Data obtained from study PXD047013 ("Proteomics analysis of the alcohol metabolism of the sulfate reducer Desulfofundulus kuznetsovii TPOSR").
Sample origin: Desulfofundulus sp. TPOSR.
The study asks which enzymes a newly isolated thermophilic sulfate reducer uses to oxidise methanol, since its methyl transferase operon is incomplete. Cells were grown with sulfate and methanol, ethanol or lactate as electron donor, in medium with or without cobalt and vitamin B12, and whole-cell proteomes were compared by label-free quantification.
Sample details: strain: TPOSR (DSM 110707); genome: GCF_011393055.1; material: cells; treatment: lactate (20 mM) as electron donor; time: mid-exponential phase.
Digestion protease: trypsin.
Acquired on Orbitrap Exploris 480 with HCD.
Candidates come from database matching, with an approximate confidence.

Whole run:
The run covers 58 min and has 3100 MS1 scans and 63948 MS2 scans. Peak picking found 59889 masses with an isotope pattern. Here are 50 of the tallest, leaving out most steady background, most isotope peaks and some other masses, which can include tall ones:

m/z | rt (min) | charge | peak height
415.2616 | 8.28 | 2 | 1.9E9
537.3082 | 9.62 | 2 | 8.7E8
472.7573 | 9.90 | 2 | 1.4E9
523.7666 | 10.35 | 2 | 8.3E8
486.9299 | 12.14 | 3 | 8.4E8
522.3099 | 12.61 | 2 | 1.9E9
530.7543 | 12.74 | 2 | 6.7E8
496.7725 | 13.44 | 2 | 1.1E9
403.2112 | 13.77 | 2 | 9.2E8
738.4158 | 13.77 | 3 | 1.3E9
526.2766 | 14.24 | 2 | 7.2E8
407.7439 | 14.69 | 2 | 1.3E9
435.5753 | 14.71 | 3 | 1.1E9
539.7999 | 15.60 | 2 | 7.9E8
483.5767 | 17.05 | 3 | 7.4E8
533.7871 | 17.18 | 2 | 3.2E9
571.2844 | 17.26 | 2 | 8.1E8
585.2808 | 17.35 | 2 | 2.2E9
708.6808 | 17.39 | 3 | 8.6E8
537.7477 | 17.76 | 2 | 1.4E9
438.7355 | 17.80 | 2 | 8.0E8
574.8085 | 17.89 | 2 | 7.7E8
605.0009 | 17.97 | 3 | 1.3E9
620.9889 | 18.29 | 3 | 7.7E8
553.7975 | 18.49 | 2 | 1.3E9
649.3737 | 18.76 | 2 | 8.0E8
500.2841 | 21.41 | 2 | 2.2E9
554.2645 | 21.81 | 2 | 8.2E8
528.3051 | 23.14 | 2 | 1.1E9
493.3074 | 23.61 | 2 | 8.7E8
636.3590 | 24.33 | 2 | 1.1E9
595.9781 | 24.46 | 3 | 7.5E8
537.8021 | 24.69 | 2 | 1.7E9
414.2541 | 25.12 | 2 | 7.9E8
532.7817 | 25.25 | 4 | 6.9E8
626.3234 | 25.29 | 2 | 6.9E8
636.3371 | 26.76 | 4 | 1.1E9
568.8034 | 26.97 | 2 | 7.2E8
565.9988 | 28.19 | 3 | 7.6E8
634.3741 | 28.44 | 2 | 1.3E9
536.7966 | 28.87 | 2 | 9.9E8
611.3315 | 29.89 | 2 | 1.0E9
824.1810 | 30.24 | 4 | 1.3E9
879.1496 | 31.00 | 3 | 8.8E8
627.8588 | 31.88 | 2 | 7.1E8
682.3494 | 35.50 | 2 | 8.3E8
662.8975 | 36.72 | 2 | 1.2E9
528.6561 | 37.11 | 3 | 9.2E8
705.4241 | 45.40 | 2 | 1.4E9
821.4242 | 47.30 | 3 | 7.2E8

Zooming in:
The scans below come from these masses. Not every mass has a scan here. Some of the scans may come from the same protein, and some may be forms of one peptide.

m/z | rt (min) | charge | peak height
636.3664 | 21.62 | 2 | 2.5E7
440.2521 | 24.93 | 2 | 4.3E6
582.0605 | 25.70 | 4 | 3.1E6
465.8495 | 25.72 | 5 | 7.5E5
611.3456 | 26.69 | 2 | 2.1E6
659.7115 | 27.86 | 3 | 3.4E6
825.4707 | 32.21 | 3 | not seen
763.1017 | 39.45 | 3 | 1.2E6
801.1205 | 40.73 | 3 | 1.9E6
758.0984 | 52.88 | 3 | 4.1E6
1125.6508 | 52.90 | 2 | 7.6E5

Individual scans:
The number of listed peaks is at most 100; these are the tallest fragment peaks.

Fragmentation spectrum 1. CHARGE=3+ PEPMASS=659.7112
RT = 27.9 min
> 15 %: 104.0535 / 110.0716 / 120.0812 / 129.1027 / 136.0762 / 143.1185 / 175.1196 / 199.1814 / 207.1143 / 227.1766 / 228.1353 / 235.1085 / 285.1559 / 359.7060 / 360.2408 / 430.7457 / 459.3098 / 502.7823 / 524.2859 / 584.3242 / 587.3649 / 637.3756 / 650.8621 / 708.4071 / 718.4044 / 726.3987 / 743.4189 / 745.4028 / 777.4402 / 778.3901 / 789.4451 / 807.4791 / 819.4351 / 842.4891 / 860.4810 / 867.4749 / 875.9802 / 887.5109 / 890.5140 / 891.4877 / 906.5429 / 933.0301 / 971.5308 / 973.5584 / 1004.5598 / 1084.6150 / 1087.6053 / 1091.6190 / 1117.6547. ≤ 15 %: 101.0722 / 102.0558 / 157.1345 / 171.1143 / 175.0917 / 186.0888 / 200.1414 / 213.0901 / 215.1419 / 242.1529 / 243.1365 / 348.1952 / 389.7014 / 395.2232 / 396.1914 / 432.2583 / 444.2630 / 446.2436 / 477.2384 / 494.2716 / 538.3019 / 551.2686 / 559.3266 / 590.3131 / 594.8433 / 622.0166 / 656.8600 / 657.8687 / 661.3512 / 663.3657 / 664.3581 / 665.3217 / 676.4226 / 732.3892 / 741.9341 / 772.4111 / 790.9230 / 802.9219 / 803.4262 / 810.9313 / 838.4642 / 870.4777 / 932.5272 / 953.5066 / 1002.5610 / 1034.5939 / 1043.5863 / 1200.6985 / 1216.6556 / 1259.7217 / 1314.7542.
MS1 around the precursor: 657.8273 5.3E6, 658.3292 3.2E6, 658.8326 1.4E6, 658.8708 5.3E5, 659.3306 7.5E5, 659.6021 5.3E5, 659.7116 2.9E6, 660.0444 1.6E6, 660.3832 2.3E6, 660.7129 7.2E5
Ion assignments: y3 at 360.2408, y4 at 459.3098, y5 at 587.3649, y6 at 718.4044, y6 2+ at 359.7060, y7 at 789.4451, y7 2+ at 395.2232, y8 at 860.4810, y8 2+ at 430.7457, y9 at 973.5584, y10 at 1087.6053, y11 at 1200.6985, y12 at 1314.7542, y12 2+ at 657.8687, y13 2+ at 726.3987, y14 2+ at 790.9230, y15 2+ at 819.4351, y16 2+ at 875.9802, y16 3+ at 584.3242, y17 2+ at 932.5272, y17 3+ at 622.0166, b2 at 227.1766, b7 at 777.4402, b8 at 890.5140, b9 at 1004.5598, b9 2+ at 502.7823, b10 at 1117.6547, b10 2+ at 559.3266, b11 2+ at 594.8433, b12 at 1259.7217, y1-H2O at 129.1027, y7-NH3 at 772.4111, y15-NH3 2+ at 810.9313, y16-NH3 2+ at 867.4749, b9-NH3 2+ at 494.2716, a2 at 199.1814, IG-CO internal at 143.1185, IG internal at 171.1143, NI-CO internal at 200.1414, NI internal at 228.1353, QVG internal at 285.1559, imm(Q) at 101.0722, imm(E) at 102.0558, imm(M) at 104.0535, imm(H) at 110.0716, y17 2+ iso1 at 933.0301
Candidate: LLIGEHNINIAAMQVGRK
Estimated probability: 0.99
From: D-3-phosphoglycerate dehydrogenase (SAMN02745219_03140, A0A1M6LFM6, Desulfofundulus thermosubterraneus)

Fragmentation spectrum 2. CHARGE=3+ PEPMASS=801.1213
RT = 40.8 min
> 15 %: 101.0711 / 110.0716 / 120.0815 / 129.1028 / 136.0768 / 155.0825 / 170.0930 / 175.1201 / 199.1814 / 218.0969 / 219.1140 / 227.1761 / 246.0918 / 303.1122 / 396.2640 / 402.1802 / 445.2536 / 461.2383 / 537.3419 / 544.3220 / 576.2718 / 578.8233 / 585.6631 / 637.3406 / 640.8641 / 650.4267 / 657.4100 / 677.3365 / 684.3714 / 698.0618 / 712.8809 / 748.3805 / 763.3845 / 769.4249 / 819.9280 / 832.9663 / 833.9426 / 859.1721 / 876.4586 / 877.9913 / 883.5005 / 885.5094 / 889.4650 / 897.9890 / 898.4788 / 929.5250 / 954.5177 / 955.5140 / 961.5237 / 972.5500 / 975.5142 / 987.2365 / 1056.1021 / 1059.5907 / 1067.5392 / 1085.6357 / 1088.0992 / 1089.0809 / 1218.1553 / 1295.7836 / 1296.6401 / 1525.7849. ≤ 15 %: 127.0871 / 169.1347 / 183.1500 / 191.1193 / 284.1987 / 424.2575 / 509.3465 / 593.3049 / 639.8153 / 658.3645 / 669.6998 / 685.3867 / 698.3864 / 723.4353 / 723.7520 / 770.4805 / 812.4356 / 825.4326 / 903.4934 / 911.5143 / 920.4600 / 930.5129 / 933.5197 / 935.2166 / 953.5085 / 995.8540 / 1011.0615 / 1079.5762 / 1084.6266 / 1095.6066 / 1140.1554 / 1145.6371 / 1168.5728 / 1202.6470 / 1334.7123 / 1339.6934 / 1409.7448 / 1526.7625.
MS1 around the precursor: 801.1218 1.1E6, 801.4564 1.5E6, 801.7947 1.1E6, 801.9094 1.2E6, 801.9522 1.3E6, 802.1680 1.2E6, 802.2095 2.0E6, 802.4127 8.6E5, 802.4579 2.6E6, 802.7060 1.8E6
Ion assignments: y1 at 175.1201, y6 at 677.3365, y7 at 748.3805, y9 at 975.5142, y11 at 1202.6470, y12 at 1339.6934, y14 at 1525.7849, y14 2+ at 763.3845, y15 2+ at 819.9280, y16 2+ at 876.4586, y18 2+ at 961.5237, y19 2+ at 1011.0615, y20 2+ at 1059.5907, y21 2+ at 1088.0992, b2 at 227.1761, b3 at 284.1987, b6 at 537.3419, b7 at 650.4267, y9-CH4SO at 911.5143, y11-NH3 2+ at 593.3049, y18-CH4SO 2+ at 929.5250, y21-CH4SO 2+ at 1056.1021, y21-NH3 2+ at 1079.5762, a2 at 199.1814, a6 at 509.3465, imm(Q) at 101.0711, imm(H) at 110.0716
Candidate: IIGPVGLLIGEHNINIAAM[+15.9949]QVGR
Estimated probability: 0.99
From: D-3-phosphoglycerate dehydrogenase (SAMN02745219_03140, A0A1M6LFM6, Desulfofundulus thermosubterraneus)

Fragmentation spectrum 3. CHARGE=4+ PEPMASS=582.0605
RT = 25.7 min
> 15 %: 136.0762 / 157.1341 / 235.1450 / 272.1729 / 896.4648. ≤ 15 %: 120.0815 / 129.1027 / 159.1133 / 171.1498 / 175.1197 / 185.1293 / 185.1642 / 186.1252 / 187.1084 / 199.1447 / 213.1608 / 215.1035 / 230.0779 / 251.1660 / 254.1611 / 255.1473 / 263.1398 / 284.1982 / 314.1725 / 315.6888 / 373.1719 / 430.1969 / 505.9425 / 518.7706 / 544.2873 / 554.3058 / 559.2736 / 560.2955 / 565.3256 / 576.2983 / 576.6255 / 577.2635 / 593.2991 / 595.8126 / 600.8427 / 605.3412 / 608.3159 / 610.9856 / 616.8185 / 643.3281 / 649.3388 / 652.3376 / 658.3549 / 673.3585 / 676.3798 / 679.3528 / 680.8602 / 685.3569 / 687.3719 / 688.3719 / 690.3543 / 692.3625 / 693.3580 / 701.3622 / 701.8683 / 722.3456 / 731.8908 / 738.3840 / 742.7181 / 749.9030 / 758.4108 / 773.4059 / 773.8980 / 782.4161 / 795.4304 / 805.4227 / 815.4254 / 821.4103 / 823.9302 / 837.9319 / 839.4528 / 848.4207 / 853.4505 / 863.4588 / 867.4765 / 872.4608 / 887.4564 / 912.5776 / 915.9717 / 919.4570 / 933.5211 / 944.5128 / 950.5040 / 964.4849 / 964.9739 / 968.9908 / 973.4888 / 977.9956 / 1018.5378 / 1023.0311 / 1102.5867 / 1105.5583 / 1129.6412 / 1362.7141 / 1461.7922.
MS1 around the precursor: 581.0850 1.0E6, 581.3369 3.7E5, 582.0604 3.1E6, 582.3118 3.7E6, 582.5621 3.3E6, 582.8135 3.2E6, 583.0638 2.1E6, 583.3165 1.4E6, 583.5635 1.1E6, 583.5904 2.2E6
Ion assignments: y1 at 175.1197, y2 at 272.1729, y6 at 701.3622, y7 at 848.4207, y10 2+ at 560.2955, y11 2+ at 595.8126, y19 3+ at 688.3719, y20 3+ at 742.7181, b2 at 263.1398, b5 at 593.2991, b6 at 692.3625, b7 at 821.4103, b9 2+ at 518.7706, b19 3+ at 685.3569, y2-H2O at 254.1611, y2-NH3 at 255.1473, y19-H2O 2+ at 1023.0311, b9-H2O at 1018.5378, a2 at 235.1450, SV-CO internal at 159.1133, GK internal at 186.1252, SV internal at 187.1084, KED internal at 373.1719, GKED internal at 430.1969, imm(F) at 120.0815, imm(Y) at 136.0762
Candidate: VYSDKVEKSVAGTLFGKEDPR
Estimated probability: 0.99
From: D-3-phosphoglycerate dehydrogenase (SAMN02745219_03140, A0A1M6LFM6, Desulfofundulus thermosubterraneus)

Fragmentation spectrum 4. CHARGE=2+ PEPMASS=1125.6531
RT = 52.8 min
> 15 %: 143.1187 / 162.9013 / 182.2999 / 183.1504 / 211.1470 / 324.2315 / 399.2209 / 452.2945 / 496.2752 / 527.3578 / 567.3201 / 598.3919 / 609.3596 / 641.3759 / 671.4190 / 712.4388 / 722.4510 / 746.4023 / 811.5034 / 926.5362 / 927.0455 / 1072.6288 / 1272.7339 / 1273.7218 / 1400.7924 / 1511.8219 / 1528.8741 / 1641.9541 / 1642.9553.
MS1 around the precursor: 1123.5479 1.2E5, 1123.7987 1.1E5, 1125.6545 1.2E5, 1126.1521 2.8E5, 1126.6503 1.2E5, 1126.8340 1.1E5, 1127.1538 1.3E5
Ion assignments: y5 at 527.3578, y6 at 598.3919, y7 at 712.4388, y8 at 811.5034, y10 at 1072.6288, y12 at 1272.7339, y13 at 1400.7924, y14 at 1528.8741, y15 at 1641.9541, y17 2+ at 926.5362, b4 at 399.2209, b5 at 496.2752, b6 at 609.3596, b7 at 722.4510, y14-NH3 at 1511.8219, a2 at 143.1187, PIL internal at 324.2315, y17 2+ iso1 at 927.0455, y15 iso1 at 1642.9553
Candidate: GLLDPILQQTVNFVNAPVLAK
Estimated probability: 0.99
From: D-3-phosphoglycerate dehydrogenase (SAMN02745219_03140, A0A1M6LFM6, Desulfofundulus thermosubterraneus)

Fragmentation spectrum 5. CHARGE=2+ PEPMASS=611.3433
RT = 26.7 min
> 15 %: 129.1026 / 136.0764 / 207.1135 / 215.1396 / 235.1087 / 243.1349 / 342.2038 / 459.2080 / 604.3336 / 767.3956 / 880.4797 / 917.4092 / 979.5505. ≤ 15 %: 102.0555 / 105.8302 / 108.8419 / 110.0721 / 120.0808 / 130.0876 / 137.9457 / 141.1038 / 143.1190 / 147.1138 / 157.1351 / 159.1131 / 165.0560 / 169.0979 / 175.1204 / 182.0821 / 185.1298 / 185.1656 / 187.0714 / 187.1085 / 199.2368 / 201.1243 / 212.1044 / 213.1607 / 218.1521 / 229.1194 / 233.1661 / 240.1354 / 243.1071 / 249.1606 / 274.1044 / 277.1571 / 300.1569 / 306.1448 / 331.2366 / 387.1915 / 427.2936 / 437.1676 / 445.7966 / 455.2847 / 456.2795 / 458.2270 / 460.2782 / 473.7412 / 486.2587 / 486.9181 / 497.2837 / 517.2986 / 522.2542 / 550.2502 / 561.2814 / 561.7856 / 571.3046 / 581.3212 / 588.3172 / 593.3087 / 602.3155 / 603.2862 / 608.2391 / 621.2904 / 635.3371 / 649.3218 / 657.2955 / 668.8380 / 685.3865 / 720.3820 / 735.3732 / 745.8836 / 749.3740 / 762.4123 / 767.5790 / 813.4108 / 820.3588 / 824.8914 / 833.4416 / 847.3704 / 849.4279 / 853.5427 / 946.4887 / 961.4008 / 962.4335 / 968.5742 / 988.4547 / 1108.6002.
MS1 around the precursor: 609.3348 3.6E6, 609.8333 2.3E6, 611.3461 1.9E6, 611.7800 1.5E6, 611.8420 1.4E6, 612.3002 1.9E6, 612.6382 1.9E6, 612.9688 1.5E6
Ion assignments: y1 at 147.1138, y2 at 218.1521, y3 at 331.2366, y4 at 460.2782, y5 at 517.2986, y6 at 604.3336, y7 at 767.3956, y8 at 880.4797, y9 at 979.5505, y10 at 1108.6002, b2 at 243.1349, b3 at 342.2038, b4 at 455.2847, b7 at 762.4123, y1-H2O at 129.1026, y1-NH3 at 130.0876, y2-NH3 at 201.1243, a2 at 215.1396, a4 at 427.2936, LA-CO internal at 157.1351, LA internal at 185.1298, VI-CO internal at 185.1656, GE internal at 187.0714, VI internal at 213.1607, EV internal at 229.1194, IY-CO internal at 249.1606, SGE internal at 274.1044, IY internal at 277.1571, GEL internal at 300.1569, SGEL internal at 387.1915, YSGE internal at 437.1676, imm(E) at 102.0555, imm(Y) at 136.0764
Candidate: IEVIYSGELAK
Estimated probability: 0.99
From: D-3-phosphoglycerate dehydrogenase (SAMN02745219_03140, A0A1M6LFM6, Desulfofundulus thermosubterraneus)

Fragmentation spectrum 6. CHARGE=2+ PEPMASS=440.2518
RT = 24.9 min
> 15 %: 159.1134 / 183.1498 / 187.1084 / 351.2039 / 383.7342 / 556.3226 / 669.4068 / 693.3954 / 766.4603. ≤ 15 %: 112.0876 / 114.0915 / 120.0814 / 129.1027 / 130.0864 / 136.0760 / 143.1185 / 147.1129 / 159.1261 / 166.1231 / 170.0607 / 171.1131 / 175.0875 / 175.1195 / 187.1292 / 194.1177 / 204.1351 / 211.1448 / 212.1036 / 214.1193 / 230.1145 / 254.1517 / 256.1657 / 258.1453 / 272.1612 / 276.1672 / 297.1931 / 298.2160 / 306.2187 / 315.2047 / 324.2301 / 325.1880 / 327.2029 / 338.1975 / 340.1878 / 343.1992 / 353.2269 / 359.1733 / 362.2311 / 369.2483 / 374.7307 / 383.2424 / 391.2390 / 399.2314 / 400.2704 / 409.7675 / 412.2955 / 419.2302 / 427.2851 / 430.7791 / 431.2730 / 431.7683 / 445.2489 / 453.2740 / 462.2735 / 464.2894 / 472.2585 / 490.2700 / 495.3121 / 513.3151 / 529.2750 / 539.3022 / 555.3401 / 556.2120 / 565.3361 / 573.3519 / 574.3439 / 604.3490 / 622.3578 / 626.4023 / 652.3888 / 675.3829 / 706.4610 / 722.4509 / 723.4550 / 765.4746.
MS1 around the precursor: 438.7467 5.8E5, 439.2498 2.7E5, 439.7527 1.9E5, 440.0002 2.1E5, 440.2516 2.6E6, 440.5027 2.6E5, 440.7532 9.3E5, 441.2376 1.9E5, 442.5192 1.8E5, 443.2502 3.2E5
Ion assignments: y1 at 147.1129, y2 at 204.1351, y3 at 351.2039, y4 at 464.2894, y5 at 565.3361, y6 at 622.3578, y7 at 693.3954, b2 at 187.1084, b3 at 258.1453, y1-H2O at 129.1027, y1-NH3 at 130.0864, y6-H2O at 604.3490, y7-H2O at 675.3829, y7-H2O 2+ at 338.1975, a2 at 159.1134, VA-CO internal at 143.1185, VA internal at 171.1131, AGT-H2O internal at 212.1036, AGT internal at 230.1145, GTL-H2O internal at 254.1517, GTL internal at 272.1612, AGTL internal at 343.1992, GTLF internal at 419.2302, imm(F) at 120.0814
Candidate: SVAGTLFGK
Estimated probability: 0.99
From: D-3-phosphoglycerate dehydrogenase (SAMN02745219_03140, A0A1M6LFM6, Desulfofundulus thermosubterraneus)

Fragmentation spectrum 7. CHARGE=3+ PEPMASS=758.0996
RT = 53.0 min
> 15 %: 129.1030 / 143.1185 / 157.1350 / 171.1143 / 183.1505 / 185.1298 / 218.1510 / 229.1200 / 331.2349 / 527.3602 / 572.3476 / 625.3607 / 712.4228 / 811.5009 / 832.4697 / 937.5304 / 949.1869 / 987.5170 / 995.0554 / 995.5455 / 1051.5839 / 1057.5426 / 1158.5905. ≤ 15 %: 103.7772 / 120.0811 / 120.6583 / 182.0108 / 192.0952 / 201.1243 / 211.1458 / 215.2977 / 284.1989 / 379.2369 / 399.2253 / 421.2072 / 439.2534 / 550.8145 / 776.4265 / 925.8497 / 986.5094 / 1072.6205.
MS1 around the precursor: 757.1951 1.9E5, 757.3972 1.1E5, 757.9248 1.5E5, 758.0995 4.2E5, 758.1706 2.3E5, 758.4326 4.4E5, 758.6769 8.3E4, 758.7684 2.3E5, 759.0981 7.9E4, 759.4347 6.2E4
Ion assignments: nothing assigned
Candidate: no confident match

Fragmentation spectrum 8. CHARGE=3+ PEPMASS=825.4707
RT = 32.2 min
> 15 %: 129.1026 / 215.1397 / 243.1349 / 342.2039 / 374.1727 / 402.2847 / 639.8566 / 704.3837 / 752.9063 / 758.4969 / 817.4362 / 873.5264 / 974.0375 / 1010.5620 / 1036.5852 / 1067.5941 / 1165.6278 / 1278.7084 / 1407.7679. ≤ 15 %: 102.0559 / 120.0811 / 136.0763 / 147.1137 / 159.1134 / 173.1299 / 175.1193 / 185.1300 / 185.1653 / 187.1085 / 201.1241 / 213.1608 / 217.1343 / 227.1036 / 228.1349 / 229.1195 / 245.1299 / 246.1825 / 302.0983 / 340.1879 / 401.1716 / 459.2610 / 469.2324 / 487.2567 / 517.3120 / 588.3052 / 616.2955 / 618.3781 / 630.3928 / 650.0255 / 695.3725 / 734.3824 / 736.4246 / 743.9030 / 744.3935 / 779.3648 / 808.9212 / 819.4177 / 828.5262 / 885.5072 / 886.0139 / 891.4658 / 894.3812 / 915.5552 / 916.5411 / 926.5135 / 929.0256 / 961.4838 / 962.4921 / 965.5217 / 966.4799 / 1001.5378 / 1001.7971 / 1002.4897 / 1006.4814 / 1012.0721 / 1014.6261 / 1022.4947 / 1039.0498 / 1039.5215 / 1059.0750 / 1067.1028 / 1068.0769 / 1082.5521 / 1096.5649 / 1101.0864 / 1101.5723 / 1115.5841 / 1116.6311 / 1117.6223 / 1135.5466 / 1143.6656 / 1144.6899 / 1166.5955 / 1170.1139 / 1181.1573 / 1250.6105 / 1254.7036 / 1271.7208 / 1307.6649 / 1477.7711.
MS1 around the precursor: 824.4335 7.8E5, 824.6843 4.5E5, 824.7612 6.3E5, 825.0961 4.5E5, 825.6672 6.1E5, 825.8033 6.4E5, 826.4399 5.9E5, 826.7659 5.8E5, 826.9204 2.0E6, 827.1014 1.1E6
Against scan 5, this peptide measures about 1252.72 Da heavier. Recurring here: that scan's b2, b3 and y1.
Ion assignments: y1 at 147.1137, y2 at 246.1825, y3 2+ at 173.1299, y6 at 618.3781, y8 at 828.5262, y9 at 915.5552, y10 at 1014.6261, y11 at 1143.6656, y12 at 1271.7208, y17 2+ at 885.5072, y18 2+ at 929.0256, y19 2+ at 1010.5620, y20 2+ at 1067.1028, y21 2+ at 1116.6311, y22 2+ at 1181.1573, b2 at 243.1349, b3 at 342.2039, y1-H2O at 129.1026, y12-NH3 at 1254.7036, b7-H2O at 744.3935, a2 at 215.1397, imm(E) at 102.0559, imm(Y) at 136.0763, y17 2+ iso1 at 886.0139
Candidate: IEVIYSGELAKQEVSPITTAVVK
Estimated probability: 0.99
From: D-3-phosphoglycerate dehydrogenase (SAMN02745219_03140, A0A1M6LFM6, Desulfofundulus thermosubterraneus)

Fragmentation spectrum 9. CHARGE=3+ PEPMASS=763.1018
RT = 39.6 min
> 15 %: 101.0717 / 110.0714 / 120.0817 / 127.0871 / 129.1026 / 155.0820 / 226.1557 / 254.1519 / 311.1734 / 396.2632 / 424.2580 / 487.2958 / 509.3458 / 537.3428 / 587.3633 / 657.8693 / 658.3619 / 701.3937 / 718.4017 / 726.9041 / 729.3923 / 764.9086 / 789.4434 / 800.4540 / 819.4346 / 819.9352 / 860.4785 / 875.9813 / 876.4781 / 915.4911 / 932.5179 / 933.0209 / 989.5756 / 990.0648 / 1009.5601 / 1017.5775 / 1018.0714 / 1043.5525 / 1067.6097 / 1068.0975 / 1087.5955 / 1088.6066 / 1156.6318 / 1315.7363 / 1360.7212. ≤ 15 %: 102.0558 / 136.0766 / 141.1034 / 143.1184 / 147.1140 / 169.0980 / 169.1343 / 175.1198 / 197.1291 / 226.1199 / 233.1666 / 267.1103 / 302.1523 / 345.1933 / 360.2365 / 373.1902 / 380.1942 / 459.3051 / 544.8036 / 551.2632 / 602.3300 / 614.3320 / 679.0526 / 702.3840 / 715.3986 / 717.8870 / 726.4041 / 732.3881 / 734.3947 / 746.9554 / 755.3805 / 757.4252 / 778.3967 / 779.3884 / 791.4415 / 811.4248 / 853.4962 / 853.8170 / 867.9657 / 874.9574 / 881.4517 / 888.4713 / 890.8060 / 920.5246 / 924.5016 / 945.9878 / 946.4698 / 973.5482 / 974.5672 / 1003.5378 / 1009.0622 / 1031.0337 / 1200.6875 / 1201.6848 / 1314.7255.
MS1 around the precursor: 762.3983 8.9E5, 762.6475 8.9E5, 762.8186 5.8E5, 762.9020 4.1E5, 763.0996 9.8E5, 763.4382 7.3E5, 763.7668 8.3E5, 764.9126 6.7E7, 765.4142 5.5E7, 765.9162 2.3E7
Against scan 1, this peptide measures about 310.17 Da heavier. The peaks in common include that scan's y5, y6, y7, y8, y13 2+, y15 2+, y16 2+ and y17 2+. Shifted by that mass, divided by the ion's charge: scan 1's b2 to 537.3428 (b6 here), b7 to 1087.5955 (b11 here), b8 to 1200.6875 (b12 here), b9 to 1314.7255 (b13 here), b9 2+ to 657.8693 (b13 2+ here).
Ion assignments: y1 at 147.1140, y3 at 360.2365, y4 at 459.3051, y5 at 587.3633, y6 at 718.4017, y7 at 789.4434, y8 at 860.4785, y13 2+ at 726.4041, y15 2+ at 819.4346, y16 2+ at 875.9813, y17 2+ at 932.5179, y19 2+ at 1017.5775, b2 at 155.0820, b3 at 254.1519, b4 at 311.1734, b5 at 424.2580, b6 at 537.3428, b10 at 973.5482, b11 at 1087.5955, b12 at 1200.6875, b13 at 1314.7255, b13 2+ at 657.8693, y1-H2O at 129.1026, y13-NH3 2+ at 717.8870, y19-NH3 2+ at 1009.0622, a2 at 127.0871, a3 at 226.1557, a5 at 396.2632, a6 at 509.3458, parent-NH3 3+ at 757.4252, imm(Q) at 101.0717, imm(E) at 102.0558, imm(H) at 110.0714, y15 2+ iso1 at 819.9352, y19-NH3 2+ iso1 at 1009.5601, b11 iso1 at 1088.6066, b12 iso1 at 1201.6848, b13 iso1 at 1315.7363
Candidate: GPVGLLIGEHNINIAAMQVGRK
Estimated probability: 0.99
From: D-3-phosphoglycerate dehydrogenase (SAMN02745219_03140, A0A1M6LFM6, Desulfofundulus thermosubterraneus)

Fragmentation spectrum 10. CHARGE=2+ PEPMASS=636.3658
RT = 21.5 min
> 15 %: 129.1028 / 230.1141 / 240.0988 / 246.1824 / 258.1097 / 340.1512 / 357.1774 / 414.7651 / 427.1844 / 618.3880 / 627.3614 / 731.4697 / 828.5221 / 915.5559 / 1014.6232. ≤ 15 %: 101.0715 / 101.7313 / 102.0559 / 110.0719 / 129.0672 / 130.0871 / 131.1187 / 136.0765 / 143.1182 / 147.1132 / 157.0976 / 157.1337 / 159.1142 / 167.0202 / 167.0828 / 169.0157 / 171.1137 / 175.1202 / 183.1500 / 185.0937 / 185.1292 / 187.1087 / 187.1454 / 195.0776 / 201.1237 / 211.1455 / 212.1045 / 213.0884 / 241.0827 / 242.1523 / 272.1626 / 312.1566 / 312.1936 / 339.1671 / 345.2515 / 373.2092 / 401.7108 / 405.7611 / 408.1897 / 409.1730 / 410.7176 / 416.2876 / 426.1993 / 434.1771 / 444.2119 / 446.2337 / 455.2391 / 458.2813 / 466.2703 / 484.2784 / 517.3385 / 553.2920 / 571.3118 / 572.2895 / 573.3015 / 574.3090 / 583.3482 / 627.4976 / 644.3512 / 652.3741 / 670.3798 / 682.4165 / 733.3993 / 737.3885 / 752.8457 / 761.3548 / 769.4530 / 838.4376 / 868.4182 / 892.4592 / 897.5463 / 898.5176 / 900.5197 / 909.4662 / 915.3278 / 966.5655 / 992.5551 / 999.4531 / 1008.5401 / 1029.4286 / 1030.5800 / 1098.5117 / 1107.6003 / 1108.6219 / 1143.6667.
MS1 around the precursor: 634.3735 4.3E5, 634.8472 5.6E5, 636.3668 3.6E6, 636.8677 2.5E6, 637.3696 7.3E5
Ion assignments: y1 at 147.1132, y2 at 246.1824, y3 at 345.2515, y4 at 416.2876, y5 at 517.3385, y6 at 618.3880, y7 at 731.4697, y8 at 828.5221, y8 2+ at 414.7651, y9 at 915.5559, y9 2+ at 458.2813, y10 at 1014.6232, y11 at 1143.6667, b2 at 258.1097, b3 at 357.1774, b4 at 444.2119, y1-H2O at 129.1028, y1-NH3 at 130.0871, y8-H2O 2+ at 405.7611, y9-H2O at 897.5463, b2-H2O at 240.0988, b2-NH3 at 241.0827, b3-H2O at 339.1671, b3-NH3 at 340.1512, b4-H2O at 426.1993, b4-NH3 at 427.1844, b7-H2O at 737.3885, b8-H2O at 838.4376, b9-H2O at 909.4662, b10-H2O at 1008.5401, b11-H2O at 1107.6003, a1 at 101.0715, a2 at 230.1141, parent-H2O 2+ at 627.3614, AV-CO internal at 143.1182, SP-CO internal at 157.0976, VS-CO internal at 159.1142, SP-H2O internal at 167.0828, AV internal at 171.1137, PL-CO internal at 183.1500, SP internal at 185.0937, VS internal at 187.1087, PL internal at 211.1455, TAV internal at 272.1626, PLT internal at 312.1936, TTAV internal at 373.2092, PLTTA internal at 484.2784, PLTTAV internal at 583.3482, imm(E) at 102.0559
Candidate: QEVSPLTTAVVK
Estimated probability: 0.50
Other possibilities: QEVSPITTAVVK, probability 0.50
The sequence fits with Ile and with Leu.
From: D-3-phosphoglycerate dehydrogenase (SAMN02745219_03140, A0A1M6LFM6, Desulfofundulus thermosubterraneus)

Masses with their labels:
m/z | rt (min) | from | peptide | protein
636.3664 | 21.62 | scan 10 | QEVSPLTTAVVK (I or L uncertain) | D-3-phosphoglycerate dehydrogenase (A0A1M6LFM6)
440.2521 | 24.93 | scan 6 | SVAGTLFGK | D-3-phosphoglycerate dehydrogenase (A0A1M6LFM6)
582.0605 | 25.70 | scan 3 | VYSDKVEKSVAGTLFGKEDPR | D-3-phosphoglycerate dehydrogenase (A0A1M6LFM6)
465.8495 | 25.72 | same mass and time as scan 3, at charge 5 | VYSDKVEKSVAGTLFGKEDPR | D-3-phosphoglycerate dehydrogenase (A0A1M6LFM6)
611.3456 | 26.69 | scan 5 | IEVIYSGELAK | D-3-phosphoglycerate dehydrogenase (A0A1M6LFM6)
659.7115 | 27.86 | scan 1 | LLIGEHNINIAAMQVGRK | D-3-phosphoglycerate dehydrogenase (A0A1M6LFM6)
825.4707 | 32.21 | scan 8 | IEVIYSGELAKQEVSPITTAVVK | D-3-phosphoglycerate dehydrogenase (A0A1M6LFM6)
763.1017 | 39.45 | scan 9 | GPVGLLIGEHNINIAAMQVGRK | D-3-phosphoglycerate dehydrogenase (A0A1M6LFM6)
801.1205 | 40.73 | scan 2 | IIGPVGLLIGEHNINIAAM[+15.9949]QVGR | D-3-phosphoglycerate dehydrogenase (A0A1M6LFM6)
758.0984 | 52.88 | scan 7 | unlabelled | -
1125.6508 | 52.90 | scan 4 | GLLDPILQQTVNFVNAPVLAK | D-3-phosphoglycerate dehydrogenase (A0A1M6LFM6)

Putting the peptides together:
- Scans 1, 2, 3, 4, 5, 6, 8, 9 and 10: 9 peptides of D-3-phosphoglycerate dehydrogenase (SAMN02745219_03140, A0A1M6LFM6, Desulfofundulus thermosubterraneus). These scans cover residues 350-393, 418-438 and 466-489 of its 527 residues.